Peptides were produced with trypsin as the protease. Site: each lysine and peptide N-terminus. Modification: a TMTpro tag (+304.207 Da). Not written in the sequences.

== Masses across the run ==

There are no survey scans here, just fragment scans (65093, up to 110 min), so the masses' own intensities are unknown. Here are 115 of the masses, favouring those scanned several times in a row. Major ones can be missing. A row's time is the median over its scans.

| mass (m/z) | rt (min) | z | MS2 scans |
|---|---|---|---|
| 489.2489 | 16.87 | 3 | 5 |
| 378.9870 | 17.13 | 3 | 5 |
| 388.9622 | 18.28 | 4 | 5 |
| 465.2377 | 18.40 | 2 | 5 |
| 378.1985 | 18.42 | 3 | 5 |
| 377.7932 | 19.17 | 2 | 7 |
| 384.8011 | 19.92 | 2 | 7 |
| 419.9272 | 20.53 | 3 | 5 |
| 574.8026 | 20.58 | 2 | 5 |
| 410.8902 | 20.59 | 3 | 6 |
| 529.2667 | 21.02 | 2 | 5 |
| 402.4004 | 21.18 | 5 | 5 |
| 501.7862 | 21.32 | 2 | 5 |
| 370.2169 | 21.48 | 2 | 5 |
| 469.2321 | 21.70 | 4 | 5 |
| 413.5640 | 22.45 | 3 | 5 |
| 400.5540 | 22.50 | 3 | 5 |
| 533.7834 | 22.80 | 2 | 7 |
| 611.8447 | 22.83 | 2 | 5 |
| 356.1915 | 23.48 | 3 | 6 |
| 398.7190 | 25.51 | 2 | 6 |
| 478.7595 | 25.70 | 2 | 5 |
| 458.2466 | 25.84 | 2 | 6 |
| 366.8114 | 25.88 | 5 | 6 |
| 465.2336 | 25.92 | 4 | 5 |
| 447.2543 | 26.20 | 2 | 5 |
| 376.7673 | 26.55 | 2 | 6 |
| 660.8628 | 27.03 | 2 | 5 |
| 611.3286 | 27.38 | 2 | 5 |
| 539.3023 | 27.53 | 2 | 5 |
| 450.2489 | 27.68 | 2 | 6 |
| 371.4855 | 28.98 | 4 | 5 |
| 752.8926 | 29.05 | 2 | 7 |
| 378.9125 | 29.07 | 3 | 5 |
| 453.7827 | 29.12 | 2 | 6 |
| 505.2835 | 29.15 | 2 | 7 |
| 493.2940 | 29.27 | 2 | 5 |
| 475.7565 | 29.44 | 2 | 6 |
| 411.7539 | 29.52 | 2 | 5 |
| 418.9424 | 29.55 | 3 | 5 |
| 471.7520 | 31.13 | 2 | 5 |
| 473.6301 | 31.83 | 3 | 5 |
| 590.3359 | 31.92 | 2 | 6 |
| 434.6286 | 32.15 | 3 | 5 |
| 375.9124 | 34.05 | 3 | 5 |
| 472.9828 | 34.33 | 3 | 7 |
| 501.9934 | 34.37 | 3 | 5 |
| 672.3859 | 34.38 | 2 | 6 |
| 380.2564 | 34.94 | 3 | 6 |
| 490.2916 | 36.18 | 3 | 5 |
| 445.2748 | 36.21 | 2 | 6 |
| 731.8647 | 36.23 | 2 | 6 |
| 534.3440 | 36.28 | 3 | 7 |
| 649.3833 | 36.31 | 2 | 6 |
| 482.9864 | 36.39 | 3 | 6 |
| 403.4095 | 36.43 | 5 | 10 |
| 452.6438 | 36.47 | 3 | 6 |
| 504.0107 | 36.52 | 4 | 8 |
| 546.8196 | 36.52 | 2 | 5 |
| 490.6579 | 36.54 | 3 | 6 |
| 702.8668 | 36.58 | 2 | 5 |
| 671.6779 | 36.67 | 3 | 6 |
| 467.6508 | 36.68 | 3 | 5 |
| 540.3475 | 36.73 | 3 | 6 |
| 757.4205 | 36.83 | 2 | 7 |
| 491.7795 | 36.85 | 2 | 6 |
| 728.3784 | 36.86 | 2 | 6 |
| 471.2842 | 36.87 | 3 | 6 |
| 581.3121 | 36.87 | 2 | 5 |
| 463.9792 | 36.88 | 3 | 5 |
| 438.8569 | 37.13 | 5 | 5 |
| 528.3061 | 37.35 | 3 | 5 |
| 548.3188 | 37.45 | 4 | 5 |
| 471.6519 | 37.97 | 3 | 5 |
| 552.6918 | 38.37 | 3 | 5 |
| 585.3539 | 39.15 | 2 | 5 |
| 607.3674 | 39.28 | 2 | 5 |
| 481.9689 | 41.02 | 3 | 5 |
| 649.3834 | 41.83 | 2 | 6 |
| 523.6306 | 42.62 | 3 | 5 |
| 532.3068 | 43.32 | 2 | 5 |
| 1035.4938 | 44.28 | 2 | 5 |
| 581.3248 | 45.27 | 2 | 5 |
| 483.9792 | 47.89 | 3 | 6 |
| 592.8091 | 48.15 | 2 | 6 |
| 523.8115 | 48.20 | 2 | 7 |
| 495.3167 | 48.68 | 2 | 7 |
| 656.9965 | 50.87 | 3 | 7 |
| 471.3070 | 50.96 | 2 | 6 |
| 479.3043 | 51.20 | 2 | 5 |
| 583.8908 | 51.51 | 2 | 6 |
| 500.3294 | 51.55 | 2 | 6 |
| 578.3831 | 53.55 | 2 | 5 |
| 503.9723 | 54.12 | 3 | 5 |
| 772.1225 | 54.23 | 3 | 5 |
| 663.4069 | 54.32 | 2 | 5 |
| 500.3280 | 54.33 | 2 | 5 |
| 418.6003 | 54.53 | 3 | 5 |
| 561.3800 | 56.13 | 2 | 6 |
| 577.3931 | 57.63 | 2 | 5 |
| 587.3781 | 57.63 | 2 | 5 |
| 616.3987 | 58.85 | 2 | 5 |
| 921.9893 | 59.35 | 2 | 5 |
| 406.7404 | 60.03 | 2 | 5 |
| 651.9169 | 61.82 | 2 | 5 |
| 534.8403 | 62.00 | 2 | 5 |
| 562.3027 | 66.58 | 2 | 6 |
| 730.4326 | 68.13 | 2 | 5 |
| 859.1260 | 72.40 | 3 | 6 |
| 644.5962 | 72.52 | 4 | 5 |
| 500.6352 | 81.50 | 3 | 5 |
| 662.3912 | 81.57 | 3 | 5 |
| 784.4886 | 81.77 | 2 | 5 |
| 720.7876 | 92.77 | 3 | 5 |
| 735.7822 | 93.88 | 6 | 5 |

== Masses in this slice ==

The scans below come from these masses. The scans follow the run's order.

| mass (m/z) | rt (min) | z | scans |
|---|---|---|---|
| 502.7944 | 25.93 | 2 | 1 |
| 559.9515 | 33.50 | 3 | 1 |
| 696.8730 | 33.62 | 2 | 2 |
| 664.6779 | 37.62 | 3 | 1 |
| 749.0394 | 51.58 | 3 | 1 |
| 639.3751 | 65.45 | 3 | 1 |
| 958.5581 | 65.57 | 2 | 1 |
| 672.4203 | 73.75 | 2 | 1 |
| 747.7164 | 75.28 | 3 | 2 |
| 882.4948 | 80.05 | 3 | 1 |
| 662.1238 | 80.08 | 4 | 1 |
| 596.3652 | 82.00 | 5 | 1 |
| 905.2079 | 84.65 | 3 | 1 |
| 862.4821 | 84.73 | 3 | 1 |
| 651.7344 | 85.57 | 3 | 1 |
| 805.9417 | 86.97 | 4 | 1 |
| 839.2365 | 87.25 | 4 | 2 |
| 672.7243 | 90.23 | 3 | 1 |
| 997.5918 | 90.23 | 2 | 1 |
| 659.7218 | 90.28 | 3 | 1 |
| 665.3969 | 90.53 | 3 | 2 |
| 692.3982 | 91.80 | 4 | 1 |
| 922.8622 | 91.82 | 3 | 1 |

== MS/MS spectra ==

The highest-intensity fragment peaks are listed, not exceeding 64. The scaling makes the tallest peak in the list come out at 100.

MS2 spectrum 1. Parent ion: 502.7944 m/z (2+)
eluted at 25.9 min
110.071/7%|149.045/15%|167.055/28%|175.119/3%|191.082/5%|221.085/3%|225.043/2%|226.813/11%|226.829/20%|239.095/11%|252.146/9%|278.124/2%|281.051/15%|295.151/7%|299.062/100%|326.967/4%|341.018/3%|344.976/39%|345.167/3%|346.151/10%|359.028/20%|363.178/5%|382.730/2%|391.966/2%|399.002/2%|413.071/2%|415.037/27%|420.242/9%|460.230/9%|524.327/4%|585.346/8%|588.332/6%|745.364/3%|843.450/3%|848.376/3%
Labelled peaks: nothing assigned
Peptide call: unknown

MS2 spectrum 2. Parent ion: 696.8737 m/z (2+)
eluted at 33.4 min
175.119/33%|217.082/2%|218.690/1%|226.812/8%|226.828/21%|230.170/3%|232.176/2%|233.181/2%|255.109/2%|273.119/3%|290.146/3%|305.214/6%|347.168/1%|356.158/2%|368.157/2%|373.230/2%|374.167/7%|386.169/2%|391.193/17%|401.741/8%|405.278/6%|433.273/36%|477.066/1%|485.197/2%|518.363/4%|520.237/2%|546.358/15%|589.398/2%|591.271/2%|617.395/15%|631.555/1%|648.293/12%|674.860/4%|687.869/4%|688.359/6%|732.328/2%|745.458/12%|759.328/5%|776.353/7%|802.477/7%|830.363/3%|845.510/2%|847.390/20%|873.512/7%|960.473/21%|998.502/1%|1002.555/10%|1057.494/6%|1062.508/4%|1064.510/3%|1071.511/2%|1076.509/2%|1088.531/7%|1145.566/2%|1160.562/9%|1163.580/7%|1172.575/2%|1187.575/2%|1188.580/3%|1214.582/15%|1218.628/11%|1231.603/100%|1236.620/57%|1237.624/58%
Labelled peaks:
433.273	b1
175.119	y1
960.473	y9
847.390	y8
391.193	y3
546.358	b2
617.395	b3
745.458	b4
648.293	y6
1218.628	b9
1002.555	b7
873.512	b6
374.167	y3-NH3
802.477	b5
776.353	y7
405.278	a1
688.359	precursor-NH3^2+
305.214	whole tag
759.328	y7-NH3
518.363	a2
687.869	precursor-H2O^2+
290.146	y2
273.119	y2-NH3
830.363	y8-NH3
589.398	a3
520.237	y4
386.169	int QGAE
591.271	y5
217.082	int TD
Peptide call: QIAQGAETDR
How sure: confident, 99%

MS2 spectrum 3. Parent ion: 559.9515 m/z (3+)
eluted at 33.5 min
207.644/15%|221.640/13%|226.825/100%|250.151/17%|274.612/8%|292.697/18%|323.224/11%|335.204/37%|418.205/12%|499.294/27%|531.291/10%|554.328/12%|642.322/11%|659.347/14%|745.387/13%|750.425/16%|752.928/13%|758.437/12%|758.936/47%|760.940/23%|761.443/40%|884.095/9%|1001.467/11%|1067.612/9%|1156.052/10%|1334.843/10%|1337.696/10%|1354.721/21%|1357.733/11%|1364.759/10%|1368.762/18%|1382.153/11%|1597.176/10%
Labelled peaks:
335.204	b4^2+
499.294	b2
250.151	b2^2+
659.347	y5
221.640	b1^2+
418.205	y3
642.322	y5-NH3
1001.467	y9-CH4SO
531.291	y4
Peptide call: HGLGM[Oxidation]SDQIENR selected as M+1
How sure: confident, 99%

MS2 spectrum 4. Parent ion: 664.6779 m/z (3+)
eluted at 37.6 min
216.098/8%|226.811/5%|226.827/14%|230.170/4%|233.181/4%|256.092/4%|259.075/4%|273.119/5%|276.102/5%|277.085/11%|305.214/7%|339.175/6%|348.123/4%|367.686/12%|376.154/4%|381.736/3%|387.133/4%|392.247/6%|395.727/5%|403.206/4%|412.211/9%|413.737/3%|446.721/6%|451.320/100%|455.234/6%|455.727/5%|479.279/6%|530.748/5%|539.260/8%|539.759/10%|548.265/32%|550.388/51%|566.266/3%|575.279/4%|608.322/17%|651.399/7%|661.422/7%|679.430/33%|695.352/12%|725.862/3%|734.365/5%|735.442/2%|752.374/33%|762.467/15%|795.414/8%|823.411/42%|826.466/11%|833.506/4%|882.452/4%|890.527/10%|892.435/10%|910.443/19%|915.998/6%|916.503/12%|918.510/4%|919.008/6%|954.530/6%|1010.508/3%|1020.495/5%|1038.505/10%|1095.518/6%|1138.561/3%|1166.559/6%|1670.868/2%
Labelled peaks:
451.320	y1
550.388	y2
823.411	b6
679.430	y3
752.374	b5
910.443	b7
608.322	b3
762.467	y4-CH4SO
695.352	b4
277.085	int M[Oxidation]E
826.466	y4
892.435	b7-H2O
890.527	y6-CH4SO
1038.505	b8
216.098	int SQ
795.414	a6
305.214	whole tag
661.422	y3-H2O
1095.518	b9
392.247	b1
954.530	y6
1166.559	b10
479.279	b2
734.365	b5-H2O
1020.495	b8-H2O
273.119	int SQG
276.102	int GAM[Oxidation]
833.506	y5-CH4SO
376.154	int M[Oxidation]EV
882.452	a7
348.123	int AM[Oxidation]E
259.075	int M[Oxidation]E-H2O
381.736	y4-CH4SO^2+
413.737	y4^2+
1138.561	a10
1010.508	a8
Peptide call: SSESGASQGAM[Oxidation]EVK
How sure: confident, 99%

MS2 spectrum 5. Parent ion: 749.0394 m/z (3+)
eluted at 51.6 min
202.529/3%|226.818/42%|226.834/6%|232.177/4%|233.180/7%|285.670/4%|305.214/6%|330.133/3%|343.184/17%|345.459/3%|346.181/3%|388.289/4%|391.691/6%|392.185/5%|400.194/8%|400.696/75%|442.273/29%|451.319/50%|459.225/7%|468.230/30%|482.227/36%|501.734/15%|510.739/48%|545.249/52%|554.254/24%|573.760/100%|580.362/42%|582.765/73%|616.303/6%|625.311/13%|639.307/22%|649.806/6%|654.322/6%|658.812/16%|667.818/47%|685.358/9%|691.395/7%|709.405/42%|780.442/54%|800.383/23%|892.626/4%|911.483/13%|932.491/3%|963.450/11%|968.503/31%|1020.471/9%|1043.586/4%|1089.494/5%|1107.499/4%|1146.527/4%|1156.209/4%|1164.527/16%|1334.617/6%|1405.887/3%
Labelled peaks:
573.760	b8-H2O^2+
400.696	b4^2+
582.765	b8^2+
780.442	y4
545.249	b7-H2O^2+
451.319	y1
510.739	b6^2+
667.818	b10^2+
580.362	y2
709.405	y3
482.227	b5^2+
968.503	y6
442.273	b1
554.254	b7^2+
800.383	b4
639.307	b9^2+
343.184	b3^2+
1164.527	b8
658.812	b10-H2O^2+
501.734	b6-H2O^2+
911.483	y5
963.450	b5
1020.471	b6
685.358	b3
691.395	y3-H2O
1334.617	b10
305.214	whole tag
391.691	b4-H2O^2+
1089.494	b7-H2O
392.185	b4-NH3^2+
285.670	b2^2+
1107.499	b7
Peptide call: HQDDYGSGLGMAEEK
How sure: confident, 99%

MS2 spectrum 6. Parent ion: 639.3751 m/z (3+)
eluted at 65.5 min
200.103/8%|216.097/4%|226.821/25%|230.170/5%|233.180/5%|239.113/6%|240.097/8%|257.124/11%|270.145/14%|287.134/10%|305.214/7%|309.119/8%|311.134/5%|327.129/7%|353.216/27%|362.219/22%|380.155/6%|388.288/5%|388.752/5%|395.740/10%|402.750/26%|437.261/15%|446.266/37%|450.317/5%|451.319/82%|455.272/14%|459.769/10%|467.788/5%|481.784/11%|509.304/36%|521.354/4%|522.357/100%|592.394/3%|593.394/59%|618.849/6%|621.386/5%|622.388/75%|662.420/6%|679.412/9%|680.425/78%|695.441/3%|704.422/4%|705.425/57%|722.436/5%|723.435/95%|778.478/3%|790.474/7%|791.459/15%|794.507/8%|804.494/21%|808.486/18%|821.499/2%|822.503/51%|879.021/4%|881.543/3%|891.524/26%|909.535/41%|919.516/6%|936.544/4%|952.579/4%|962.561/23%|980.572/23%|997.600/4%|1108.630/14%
Labelled peaks:
522.357	y2
723.435	b4
451.319	y1
680.425	y4
622.388	b3
593.394	y3
705.425	b4-H2O
822.503	b5
909.535	b6
509.304	b2
891.524	b6-H2O
980.572	b7
962.561	b7-H2O
804.494	b5-H2O
808.486	y5
791.459	y5-NH3
1108.630	b8
257.124	int QQ
287.134	int SAQ
459.769	y6-H2O^2+
395.740	y5-H2O^2+
794.507	a5
200.103	int AQ
305.214	whole tag
790.474	y5-H2O
919.516	y6-NH3
662.420	y4-H2O
936.544	y6
216.097	int QS
952.579	a7
695.441	a4
881.543	a6
Peptide call: GFLTVSAQQSAAK
How sure: confident, 99%

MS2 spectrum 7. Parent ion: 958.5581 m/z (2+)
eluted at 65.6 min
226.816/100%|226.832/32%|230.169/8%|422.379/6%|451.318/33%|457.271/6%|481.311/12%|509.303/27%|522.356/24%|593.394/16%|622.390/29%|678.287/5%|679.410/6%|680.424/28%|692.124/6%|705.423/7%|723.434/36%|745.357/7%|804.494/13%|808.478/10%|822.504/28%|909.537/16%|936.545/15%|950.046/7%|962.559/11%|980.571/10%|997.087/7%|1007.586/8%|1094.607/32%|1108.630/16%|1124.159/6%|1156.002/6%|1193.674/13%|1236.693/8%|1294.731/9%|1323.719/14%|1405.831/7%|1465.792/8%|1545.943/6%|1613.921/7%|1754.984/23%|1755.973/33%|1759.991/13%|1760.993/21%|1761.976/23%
The same neutral mass as scan 6, in a different charge state and at about the same time. The peaks in common include that scan's b7, b8, y1, y2, y3, y4, y5 and y6.
Labelled peaks:
723.434	b4
451.318	y1
1094.607	y8
622.390	b3
822.504	b5
680.424	y4
509.303	b2
522.356	y2
909.537	b6
593.394	y3
1108.630	b8
936.545	y6
1323.719	b10
1193.674	y9
804.494	b5-H2O
481.311	a2
962.559	b7-H2O
808.478	y5
980.571	b7
1294.731	y10
1465.792	b12
1236.693	b9
1007.586	y7
950.046	precursor-NH3^2+
705.423	b4-H2O
Peptide call: GFLTVSAQQSAAK
How sure: confident, 99%

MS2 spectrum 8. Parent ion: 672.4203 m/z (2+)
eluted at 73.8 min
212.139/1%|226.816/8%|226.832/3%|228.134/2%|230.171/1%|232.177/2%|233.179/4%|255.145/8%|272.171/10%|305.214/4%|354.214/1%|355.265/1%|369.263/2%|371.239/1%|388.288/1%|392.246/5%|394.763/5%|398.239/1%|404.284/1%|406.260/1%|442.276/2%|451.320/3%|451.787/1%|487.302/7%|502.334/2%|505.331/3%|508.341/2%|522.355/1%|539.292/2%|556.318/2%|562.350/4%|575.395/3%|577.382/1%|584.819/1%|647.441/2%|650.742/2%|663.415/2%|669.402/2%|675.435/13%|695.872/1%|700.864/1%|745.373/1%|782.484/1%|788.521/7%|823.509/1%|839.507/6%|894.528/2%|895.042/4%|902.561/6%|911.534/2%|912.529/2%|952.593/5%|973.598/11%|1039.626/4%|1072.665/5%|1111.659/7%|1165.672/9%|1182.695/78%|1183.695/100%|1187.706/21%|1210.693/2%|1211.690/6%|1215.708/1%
Labelled peaks:
675.435	b4
973.598	b7
272.171	y2
255.145	y2-NH3
788.521	b5
902.561	b6
839.507	y8
1072.665	b8
952.593	y9
392.246	b1
305.214	whole tag
562.350	b3
505.331	b2
669.402	y6
442.276	y4
539.292	y5-NH3
647.441	a4
556.318	y5
663.415	precursor-H2O^2+
398.239	int GLLN
371.239	y3
354.214	y3-NH3
782.484	y7
Peptide call: SIGLLNAVPR
How sure: confident, 99%

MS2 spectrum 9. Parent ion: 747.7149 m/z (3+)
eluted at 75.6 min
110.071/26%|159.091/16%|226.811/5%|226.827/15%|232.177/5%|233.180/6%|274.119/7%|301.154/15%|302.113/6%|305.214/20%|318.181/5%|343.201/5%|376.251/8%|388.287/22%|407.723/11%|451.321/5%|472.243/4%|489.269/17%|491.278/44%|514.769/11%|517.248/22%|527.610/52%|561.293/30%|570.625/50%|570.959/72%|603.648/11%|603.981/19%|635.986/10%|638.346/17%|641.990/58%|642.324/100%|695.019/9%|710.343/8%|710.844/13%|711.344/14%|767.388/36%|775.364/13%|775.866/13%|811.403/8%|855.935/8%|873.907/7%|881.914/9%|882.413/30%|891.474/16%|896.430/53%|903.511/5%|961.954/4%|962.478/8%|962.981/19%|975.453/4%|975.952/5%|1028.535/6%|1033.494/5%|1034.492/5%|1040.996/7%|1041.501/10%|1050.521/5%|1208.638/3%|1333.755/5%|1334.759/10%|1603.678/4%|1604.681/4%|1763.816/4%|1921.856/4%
Labelled peaks:
896.430	b5
491.278	b2
767.388	b4
110.071	imm. H
517.248	b6^2+
305.214	whole tag
638.346	b3
159.091	imm. W
376.251	b1
962.478	b11^2+
1034.492	b6 isotope
318.181	y2
1033.494	b6
1208.638	y7
Peptide call: ADFEEHKDEVDWL
How sure: confident, 99%

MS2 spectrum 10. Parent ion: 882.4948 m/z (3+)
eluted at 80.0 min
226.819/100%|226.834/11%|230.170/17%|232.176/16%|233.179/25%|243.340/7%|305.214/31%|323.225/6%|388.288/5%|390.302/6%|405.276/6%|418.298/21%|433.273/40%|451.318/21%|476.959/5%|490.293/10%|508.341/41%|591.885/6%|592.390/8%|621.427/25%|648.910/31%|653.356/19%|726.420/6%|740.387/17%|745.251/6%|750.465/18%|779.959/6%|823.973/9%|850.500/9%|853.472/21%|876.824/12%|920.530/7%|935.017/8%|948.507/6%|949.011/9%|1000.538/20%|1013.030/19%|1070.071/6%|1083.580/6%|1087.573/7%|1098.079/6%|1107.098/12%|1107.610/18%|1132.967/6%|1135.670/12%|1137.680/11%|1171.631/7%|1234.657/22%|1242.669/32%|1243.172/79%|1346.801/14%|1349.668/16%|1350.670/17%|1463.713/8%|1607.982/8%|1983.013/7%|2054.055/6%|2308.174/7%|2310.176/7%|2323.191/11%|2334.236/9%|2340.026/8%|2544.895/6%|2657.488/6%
Labelled peaks:
508.341	y2
433.273	b1
648.910	y6^2+
305.214	whole tag
621.427	y3
853.472	b5
451.318	y1
1000.538	b6
653.356	b3
1013.030	b12^2+
750.465	y4
1350.670	b9 isotope
740.387	b4
1349.668	b9
876.824	precursor-NH3^3+
1107.098	y14^2+
490.293	b2
949.011	b11^2+ isotope
592.390	y5^2+ isotope
1463.713	b10
1087.573	b7
779.959	y8^2+
405.276	a1
1098.079	b14^2+
591.885	y5^2+
1070.071	y13-NH3^2+
948.507	b11^2+
Peptide call: QGYSLFSFDNKEIGK
How sure: confident, 99%

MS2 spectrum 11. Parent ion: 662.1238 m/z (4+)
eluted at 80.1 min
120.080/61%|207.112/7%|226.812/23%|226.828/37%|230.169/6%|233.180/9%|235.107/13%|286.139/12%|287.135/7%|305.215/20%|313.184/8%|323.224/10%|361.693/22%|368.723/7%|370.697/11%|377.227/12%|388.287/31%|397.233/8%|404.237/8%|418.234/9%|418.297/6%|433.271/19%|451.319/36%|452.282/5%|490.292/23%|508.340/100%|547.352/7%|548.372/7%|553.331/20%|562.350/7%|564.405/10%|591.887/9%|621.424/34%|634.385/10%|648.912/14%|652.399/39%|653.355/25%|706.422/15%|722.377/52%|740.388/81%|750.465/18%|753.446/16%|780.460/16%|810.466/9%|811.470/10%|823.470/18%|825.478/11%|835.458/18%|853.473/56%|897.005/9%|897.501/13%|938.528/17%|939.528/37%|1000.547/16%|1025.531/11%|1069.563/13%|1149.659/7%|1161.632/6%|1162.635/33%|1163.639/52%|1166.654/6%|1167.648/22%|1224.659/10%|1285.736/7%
Same neutral mass as scan 10, at another charge and at about the same time. Shared peaks include that scan's b5, b6, y1, y2, y3, y4, y5^2+ and y6^2+.
Labelled peaks:
508.340	y2
740.388	b4
120.080	imm. F
853.473	b5
722.377	b4-H2O
451.319	y1
621.424	y3
653.355	b3
490.292	b2
305.215	whole tag
433.271	b1
750.465	y4
835.458	b5-H2O
823.470	y9^2+
1000.547	b6
706.422	y7^2+
648.912	y6^2+
1069.563	b13^2+
235.107	int FS
897.501	y10^2+ isotope
825.478	a5
591.887	y5^2+
897.005	y10^2+
547.352	int NK
562.350	int KE
207.112	int FS-CO
Peptide call: QGYSLFSFDNKEIGK
How sure: confident, 99%

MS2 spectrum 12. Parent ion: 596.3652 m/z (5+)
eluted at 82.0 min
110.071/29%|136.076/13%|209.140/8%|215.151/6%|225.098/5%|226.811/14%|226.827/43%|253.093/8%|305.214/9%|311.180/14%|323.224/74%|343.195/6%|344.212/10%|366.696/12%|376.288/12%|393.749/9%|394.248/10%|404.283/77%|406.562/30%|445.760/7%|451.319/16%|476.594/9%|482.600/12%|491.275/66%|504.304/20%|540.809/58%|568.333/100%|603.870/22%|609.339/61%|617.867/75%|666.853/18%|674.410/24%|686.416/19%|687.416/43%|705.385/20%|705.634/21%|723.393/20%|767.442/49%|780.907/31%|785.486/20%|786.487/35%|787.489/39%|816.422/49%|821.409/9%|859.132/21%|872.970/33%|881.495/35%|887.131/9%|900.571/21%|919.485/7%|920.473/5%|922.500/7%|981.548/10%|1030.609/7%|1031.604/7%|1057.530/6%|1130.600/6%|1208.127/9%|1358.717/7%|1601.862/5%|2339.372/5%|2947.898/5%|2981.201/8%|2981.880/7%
Labelled peaks: nothing assigned
Peptide call: no reliable match

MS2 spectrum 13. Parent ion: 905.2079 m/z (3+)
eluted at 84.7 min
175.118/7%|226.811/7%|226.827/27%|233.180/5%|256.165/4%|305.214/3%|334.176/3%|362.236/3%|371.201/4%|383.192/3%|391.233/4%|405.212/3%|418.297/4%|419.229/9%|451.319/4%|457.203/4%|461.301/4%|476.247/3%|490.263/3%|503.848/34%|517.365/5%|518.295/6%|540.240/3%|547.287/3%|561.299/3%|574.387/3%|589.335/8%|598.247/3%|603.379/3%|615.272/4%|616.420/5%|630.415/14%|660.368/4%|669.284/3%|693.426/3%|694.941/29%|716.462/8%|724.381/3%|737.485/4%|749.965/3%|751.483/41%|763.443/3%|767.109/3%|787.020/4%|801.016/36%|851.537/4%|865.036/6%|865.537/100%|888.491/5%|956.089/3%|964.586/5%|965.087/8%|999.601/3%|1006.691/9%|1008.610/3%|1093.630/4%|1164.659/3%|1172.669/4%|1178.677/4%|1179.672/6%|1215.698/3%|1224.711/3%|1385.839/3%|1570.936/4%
Labelled peaks:
716.462	b4
451.319	y1
693.426	y7^2+
1385.839	y7
749.965	y8^2+
1215.698	b9
603.379	b3
305.214	whole tag
Peptide call: NIALIEAADLPFGSNKK
How sure: probable, 90%

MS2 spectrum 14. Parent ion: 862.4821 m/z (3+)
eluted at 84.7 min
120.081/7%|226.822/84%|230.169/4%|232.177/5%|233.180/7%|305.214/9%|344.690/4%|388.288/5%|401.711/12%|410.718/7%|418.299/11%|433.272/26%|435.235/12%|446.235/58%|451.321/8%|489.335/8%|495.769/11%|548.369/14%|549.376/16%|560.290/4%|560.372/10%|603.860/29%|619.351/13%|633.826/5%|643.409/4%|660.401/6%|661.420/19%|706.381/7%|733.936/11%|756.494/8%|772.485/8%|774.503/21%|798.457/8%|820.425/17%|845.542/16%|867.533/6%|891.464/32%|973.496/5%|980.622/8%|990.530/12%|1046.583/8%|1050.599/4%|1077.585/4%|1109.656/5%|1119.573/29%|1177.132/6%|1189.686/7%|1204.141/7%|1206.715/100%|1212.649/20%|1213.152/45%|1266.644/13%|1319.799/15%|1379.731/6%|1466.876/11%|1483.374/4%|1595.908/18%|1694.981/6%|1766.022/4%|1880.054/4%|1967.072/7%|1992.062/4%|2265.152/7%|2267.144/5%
Labelled peaks:
1206.715	y7
891.464	b5
603.860	y7^2+
1119.573	b7
433.272	b1
1595.908	y10
820.425	b4
1319.799	y8
1266.644	b8
619.351	b2
435.235	y3
990.530	b6
1466.876	y9
733.936	y9^2+
305.214	whole tag
980.622	y5
772.485	int PEIK
798.457	y10^2+
120.081	imm. F
1189.686	y7-NH3
1967.072	y14
706.381	b3
1694.981	y11
1379.731	b9
660.401	y8^2+
867.533	y4
1109.656	y6
973.496	b6-NH3
1880.054	y13
1766.022	y12
Peptide call: QWSNAVEFLPEIKPYR
How sure: confident, 99%

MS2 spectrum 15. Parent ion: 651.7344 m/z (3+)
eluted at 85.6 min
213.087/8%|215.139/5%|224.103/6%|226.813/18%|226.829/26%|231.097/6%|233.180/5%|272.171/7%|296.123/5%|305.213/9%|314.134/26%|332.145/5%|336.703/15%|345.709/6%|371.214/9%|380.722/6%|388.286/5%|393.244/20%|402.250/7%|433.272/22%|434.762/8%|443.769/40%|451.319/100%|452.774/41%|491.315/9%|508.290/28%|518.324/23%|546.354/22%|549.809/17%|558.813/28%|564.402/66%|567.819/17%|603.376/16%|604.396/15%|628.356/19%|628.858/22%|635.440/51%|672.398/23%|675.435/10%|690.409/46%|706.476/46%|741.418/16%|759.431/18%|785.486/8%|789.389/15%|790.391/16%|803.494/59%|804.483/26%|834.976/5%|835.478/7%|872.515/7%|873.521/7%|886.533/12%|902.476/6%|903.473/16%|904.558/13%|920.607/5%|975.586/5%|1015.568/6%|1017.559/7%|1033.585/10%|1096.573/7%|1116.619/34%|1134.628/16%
Labelled peaks:
451.319	y1
564.402	y2
803.494	b5
635.440	y3
706.476	y4
690.409	b4
1116.619	b8-H2O
314.134	int TET-H2O
672.398	b4-H2O
433.272	b1
546.354	b2
603.376	b3
1134.628	b8
886.533	b6-H2O
1033.585	b7
305.213	whole tag
785.486	b5-H2O
213.087	int TE-H2O
1015.568	b7-H2O
231.097	int TE
215.139	int LT
332.145	int TET
920.607	y6
Peptide call: QIGSLTETLAAIK
How sure: confident, 99%

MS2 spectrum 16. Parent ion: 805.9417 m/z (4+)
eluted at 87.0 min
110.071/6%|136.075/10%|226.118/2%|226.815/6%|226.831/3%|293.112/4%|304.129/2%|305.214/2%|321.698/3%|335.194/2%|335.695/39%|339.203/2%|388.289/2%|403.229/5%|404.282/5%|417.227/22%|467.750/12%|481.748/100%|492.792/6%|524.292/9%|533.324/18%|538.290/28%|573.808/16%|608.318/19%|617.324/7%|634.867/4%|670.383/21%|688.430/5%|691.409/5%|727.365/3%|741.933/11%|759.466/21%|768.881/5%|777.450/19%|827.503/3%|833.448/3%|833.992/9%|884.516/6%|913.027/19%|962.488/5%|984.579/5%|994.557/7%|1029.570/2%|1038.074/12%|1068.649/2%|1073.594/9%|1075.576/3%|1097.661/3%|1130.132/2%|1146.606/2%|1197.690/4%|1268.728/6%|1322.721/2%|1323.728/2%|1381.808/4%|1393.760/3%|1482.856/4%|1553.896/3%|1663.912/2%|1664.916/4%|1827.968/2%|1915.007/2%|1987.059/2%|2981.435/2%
Labelled peaks:
481.748	b5^2+
335.695	b3^2+
538.290	b6^2+
417.227	b4^2+
670.383	b3
913.027	y14^2+
777.450	y11^2+
608.318	b8-H2O^2+
533.324	b2
573.808	b7^2+
1038.074	y16^2+
741.933	y10^2+
136.075	imm. Y
1073.594	y17^2+
833.992	y12^2+
617.324	b8^2+
994.557	y15^2+
1268.728	y8
884.516	y13^2+
110.071	imm. H
768.881	b11-H2O^2+
962.488	b5
691.409	y9^2+
404.282	b1
1482.856	y10
1197.690	y7
1381.808	y9
293.112	int YE
634.867	y8^2+
727.365	b10^2+
833.448	b4
1553.896	y11
827.503	y4
1075.576	b6
1146.606	b7
1029.570	y16-NH3^2+
1130.132	y18^2+
1068.649	y6
305.214	whole tag
Peptide call: VEHYEIASYGTLATLAEQLGYRK
How sure: confident, 99%

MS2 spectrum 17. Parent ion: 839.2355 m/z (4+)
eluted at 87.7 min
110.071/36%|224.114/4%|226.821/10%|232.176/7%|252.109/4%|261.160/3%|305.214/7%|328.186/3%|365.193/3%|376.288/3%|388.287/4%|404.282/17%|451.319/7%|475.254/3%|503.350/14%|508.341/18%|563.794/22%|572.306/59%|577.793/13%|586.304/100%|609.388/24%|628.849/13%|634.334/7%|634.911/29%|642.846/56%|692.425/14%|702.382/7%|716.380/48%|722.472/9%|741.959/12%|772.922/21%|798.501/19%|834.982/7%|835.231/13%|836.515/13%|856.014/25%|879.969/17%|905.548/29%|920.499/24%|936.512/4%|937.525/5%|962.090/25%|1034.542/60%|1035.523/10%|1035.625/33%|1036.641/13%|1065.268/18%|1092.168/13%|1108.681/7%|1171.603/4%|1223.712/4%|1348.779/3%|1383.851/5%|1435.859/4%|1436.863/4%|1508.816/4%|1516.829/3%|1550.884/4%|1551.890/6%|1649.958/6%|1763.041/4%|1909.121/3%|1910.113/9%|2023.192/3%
Labelled peaks:
586.304	b9^2+
1034.542	b8
642.846	b10^2+
716.380	b11^2+
110.071	imm. H
1035.625	y13^2+
905.548	y11^2+
634.911	y6^2+
856.014	y10^2+
962.090	y12^2+
920.499	b7
609.388	y3
772.922	b12^2+
798.501	y9^2+
508.341	y2
879.969	b14^2+
404.282	b1
503.350	b2
692.425	y7^2+
577.793	b9-NH3^2+
1092.168	y14^2+
835.231	precursor-NH3^4+ isotope
836.515	y5
741.959	y8^2+
722.472	y4
451.319	y1
634.334	b10-NH3^2+
834.982	precursor-NH3^4+
305.214	whole tag
1383.851	y7
936.512	b15^2+
1171.603	b9
252.109	int NH
224.114	int NH-CO
376.288	a1
261.160	int LF
365.193	int NHL
328.186	int LVD
475.254	int FLVD
Peptide call: VVSGGTDNHLFLVDLVDKNLTGK
How sure: confident, 99%

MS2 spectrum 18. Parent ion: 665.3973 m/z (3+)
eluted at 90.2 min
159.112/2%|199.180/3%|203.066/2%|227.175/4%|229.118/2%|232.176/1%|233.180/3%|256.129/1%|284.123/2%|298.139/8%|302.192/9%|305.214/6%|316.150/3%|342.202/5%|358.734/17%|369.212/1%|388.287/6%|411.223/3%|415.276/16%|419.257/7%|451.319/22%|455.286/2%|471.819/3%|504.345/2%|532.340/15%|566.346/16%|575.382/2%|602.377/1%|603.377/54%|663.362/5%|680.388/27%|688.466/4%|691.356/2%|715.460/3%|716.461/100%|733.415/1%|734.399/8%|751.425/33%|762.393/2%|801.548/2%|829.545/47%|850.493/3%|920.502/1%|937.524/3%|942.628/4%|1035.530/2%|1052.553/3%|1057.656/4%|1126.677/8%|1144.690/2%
Labelled peaks:
716.461	b4
603.377	b3
829.545	b5
751.425	y4
680.388	y3
451.319	y1
566.346	y2
532.340	b2
1126.677	b8-H2O
298.139	int LDS-H2O
734.399	y4-NH3
419.257	b1
305.214	whole tag
342.202	int LLD
663.362	y3-NH3
942.628	b6
1057.656	b7
227.175	int LL
688.466	a4
1052.553	y7
850.493	y5
199.180	int LL-CO
937.524	y6
316.150	int LDS
229.118	int LD
801.548	a5
203.066	int DS
575.382	a3
1035.530	y7-NH3
455.286	int LLLD
1144.690	b8
504.345	a2
733.415	y4-H2O
920.502	y6-NH3
Peptide call: NLALLLDSVANDK
How sure: confident, 99%

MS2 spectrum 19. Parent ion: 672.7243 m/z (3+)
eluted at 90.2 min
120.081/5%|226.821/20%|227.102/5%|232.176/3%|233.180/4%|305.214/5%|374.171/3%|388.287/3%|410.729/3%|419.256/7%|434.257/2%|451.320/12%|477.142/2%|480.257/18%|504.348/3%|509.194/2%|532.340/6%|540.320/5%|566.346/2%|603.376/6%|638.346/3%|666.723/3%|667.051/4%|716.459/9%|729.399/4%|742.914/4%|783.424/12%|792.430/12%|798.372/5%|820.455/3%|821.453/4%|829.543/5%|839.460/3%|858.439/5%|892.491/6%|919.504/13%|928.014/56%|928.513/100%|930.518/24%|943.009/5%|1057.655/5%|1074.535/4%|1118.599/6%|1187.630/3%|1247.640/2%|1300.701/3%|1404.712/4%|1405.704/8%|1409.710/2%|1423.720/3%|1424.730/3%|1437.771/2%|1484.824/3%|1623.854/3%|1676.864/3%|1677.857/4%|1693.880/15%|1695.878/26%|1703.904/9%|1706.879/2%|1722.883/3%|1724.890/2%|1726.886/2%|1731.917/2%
Labelled peaks: nothing assigned
Peptide call: no confident match

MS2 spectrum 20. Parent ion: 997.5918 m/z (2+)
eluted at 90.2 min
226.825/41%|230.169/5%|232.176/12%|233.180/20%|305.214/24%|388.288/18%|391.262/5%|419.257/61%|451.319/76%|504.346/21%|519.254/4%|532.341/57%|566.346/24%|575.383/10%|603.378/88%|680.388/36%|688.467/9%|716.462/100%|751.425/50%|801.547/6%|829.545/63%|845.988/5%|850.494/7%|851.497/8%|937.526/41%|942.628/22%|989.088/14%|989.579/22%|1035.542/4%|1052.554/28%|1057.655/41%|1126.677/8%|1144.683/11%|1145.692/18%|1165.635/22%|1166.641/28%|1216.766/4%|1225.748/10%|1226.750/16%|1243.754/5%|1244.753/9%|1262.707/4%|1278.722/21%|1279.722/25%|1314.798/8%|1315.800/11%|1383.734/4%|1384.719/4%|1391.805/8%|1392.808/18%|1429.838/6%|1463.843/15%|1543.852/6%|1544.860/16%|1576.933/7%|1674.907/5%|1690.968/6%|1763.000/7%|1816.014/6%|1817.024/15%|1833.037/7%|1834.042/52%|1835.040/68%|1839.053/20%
Same neutral mass as scan 18, in a different charge state and at about the same time. The peaks in common include that scan's b8, y1, y2, y3, y4, y5, y6 and y7.
Labelled peaks:
716.462	b4
603.378	b3
451.319	y1
829.545	b5
419.257	b1
532.341	b2
751.425	y4
1057.655	b7
937.526	y6
680.388	y3
1052.554	y7
1166.641	y8 isotope
1279.722	y9 isotope
305.214	whole tag
566.346	y2
942.628	b6
1165.635	y8
1278.722	y9
504.346	a2
1144.683	b8
1315.800	b10 isotope
1225.748	b9-H2O
575.383	a3
688.467	a4
1314.798	b10
1126.677	b8-H2O
1391.805	y10
850.494	y5
801.547	a5
1543.852	b12
391.262	a1
1243.754	b9
Peptide call: NLALLLDSVANDK
How sure: confident, 99%

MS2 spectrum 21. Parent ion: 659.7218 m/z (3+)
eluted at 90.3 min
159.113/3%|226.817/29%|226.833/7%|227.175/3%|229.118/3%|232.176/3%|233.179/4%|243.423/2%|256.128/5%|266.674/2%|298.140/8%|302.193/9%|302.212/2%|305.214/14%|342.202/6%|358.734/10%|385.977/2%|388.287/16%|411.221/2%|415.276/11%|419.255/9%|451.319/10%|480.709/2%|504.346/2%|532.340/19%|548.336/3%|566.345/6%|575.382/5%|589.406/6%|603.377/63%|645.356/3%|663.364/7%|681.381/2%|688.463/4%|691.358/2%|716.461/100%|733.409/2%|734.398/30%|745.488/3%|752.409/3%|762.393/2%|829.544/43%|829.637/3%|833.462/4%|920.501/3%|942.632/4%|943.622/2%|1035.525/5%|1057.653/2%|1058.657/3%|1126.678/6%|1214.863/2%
Compared with scan 20, this peptide measures about 17.03 Da lighter. Shared peaks include that scan's b2, b3, b4, b5, b6, b7, y1 and y2. Moved by the same mass: that scan's y3 to 663.364, y4 to 734.398, y5 to 833.462, y6 to 920.501, y7 to 1035.525.
Labelled peaks:
716.461	b4
603.377	b3
829.544	b5
734.398	y4
532.340	b2
305.214	whole tag
451.319	y1
419.255	b1
663.364	y3
1126.678	b8-H2O
566.345	y2
342.202	int LLD
575.382	a3
1035.525	y7
942.632	b6
833.462	y5
688.463	a4
227.175	int LL
229.118	int LD
1058.657	b7 isotope
920.501	y6
548.336	y2-H2O
645.356	y3-H2O
1057.653	b7
504.346	a2
Peptide call: NLALLLDSVAN[Ammonia-loss]DK
How sure: likely, 75%

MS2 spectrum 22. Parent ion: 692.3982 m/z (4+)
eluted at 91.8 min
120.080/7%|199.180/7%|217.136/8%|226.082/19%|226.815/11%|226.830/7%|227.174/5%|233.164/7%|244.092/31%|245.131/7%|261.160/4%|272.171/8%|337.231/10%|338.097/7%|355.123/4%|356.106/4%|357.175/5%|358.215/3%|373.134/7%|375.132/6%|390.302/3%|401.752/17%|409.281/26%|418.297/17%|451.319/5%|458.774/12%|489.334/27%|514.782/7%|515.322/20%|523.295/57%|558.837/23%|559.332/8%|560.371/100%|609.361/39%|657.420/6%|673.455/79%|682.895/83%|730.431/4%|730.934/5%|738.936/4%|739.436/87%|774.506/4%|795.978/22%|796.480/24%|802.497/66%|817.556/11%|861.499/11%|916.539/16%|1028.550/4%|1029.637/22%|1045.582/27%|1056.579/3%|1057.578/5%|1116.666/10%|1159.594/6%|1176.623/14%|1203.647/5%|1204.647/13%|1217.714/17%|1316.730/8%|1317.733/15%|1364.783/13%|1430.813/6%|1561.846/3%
Labelled peaks:
560.371	b3
739.436	y10^2+
682.895	y9^2+
673.455	b4
802.497	b5
609.361	y8^2+
244.092	int EN
489.334	b2
1045.582	b7
409.281	y4^2+
796.480	y11^2+ isotope
558.837	y7^2+
1029.637	y6
795.978	y11^2+
515.322	y6^2+
226.082	int EN-H2O
1217.714	y8
418.297	b1
916.539	b6
1176.623	b8
1364.783	y9
861.499	y12^2+
817.556	y4
1116.666	y7
272.171	y2
217.136	int MI-CO
233.164	int IF-CO
120.080	imm. F
245.131	int MI
199.180	int II-CO
373.134	int ENE
1159.594	b8-NH3
375.132	int NEM
227.174	int II
730.934	y10-H2O^2+ isotope
357.175	int LEN
261.160	int IF
355.123	int ENE-H2O
1028.550	b7-NH3
730.431	y10-H2O^2+
774.506	a5
358.215	int MII
390.302	a1
Peptide call: LAALENEMIIFTSPDLKPR
How sure: confident, 99%

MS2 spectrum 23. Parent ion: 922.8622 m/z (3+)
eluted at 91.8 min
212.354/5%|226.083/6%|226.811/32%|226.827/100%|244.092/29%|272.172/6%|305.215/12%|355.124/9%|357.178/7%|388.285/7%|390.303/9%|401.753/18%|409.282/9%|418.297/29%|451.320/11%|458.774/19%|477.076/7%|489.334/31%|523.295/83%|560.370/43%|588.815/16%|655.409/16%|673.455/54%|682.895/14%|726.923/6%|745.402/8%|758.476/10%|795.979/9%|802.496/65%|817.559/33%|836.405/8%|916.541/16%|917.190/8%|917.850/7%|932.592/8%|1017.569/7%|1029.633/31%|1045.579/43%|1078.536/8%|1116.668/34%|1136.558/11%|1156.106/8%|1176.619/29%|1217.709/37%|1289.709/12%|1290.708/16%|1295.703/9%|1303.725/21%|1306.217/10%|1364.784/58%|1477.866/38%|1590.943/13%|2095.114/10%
The same neutral mass as scan 22, in a different charge state and at about the same time. Recurring here: that scan's y4, y4^2+, y6, y7, y8, y9, y9^2+ and y11^2+.
Labelled peaks:
802.496	b5
1364.784	y9
673.455	b4
560.370	b3
1045.579	b7
1477.866	y10
1217.709	y8
1116.668	y7
817.559	y4
1029.633	y6
489.334	b2
1176.619	b8
244.092	int EN
418.297	b1
916.541	b6
1290.708	b9 isotope
682.895	y9^2+
1590.943	y11
1289.709	b9
305.215	whole tag
758.476	int PDLK
409.282	y4^2+
390.303	a1
795.979	y11^2+
932.592	y5
917.190	precursor-NH3^3+
357.178	int LEN
226.083	int EN-H2O
272.172	y2
Peptide call: LAALENEMIIFTSPDLKPR
How sure: confident, 99%
Apparently also in the isolation window: EEWSLEGLNNSLAQSFGFK (3+, m/z 922.15): y1 451.320, y3 655.409, b4 836.405, y6 1017.569, b6 1078.536

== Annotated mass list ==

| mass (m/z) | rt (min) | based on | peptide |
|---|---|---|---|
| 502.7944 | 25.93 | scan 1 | unlabelled |
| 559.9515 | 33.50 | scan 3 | HGLGM[Oxidation]SDQIENR selected as M+1 |
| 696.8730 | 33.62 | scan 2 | QIAQGAETDR |
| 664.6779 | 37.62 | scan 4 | SSESGASQGAM[Oxidation]EVK |
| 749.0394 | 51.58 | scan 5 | HQDDYGSGLGMAEEK |
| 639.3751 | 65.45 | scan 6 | GFLTVSAQQSAAK |
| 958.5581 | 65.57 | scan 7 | GFLTVSAQQSAAK |
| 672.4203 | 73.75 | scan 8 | SIGLLNAVPR |
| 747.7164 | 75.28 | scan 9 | ADFEEHKDEVDWL |
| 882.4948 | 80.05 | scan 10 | QGYSLFSFDNKEIGK |
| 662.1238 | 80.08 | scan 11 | QGYSLFSFDNKEIGK |
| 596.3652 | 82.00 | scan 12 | unlabelled |
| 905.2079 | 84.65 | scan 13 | NIALIEAADLPFGSNKK |
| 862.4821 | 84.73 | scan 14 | QWSNAVEFLPEIKPYR |
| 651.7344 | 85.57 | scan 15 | QIGSLTETLAAIK |
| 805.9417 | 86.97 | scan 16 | VEHYEIASYGTLATLAEQLGYRK |
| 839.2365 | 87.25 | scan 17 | VVSGGTDNHLFLVDLVDKNLTGK |
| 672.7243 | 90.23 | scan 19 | unlabelled |
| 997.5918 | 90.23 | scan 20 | NLALLLDSVANDK |
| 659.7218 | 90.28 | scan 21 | NLALLLDSVAN[Ammonia-loss]DK (uncertain) |
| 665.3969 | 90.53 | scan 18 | NLALLLDSVANDK |
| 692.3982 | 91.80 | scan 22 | LAALENEMIIFTSPDLKPR |
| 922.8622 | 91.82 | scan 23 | LAALENEMIIFTSPDLKPR |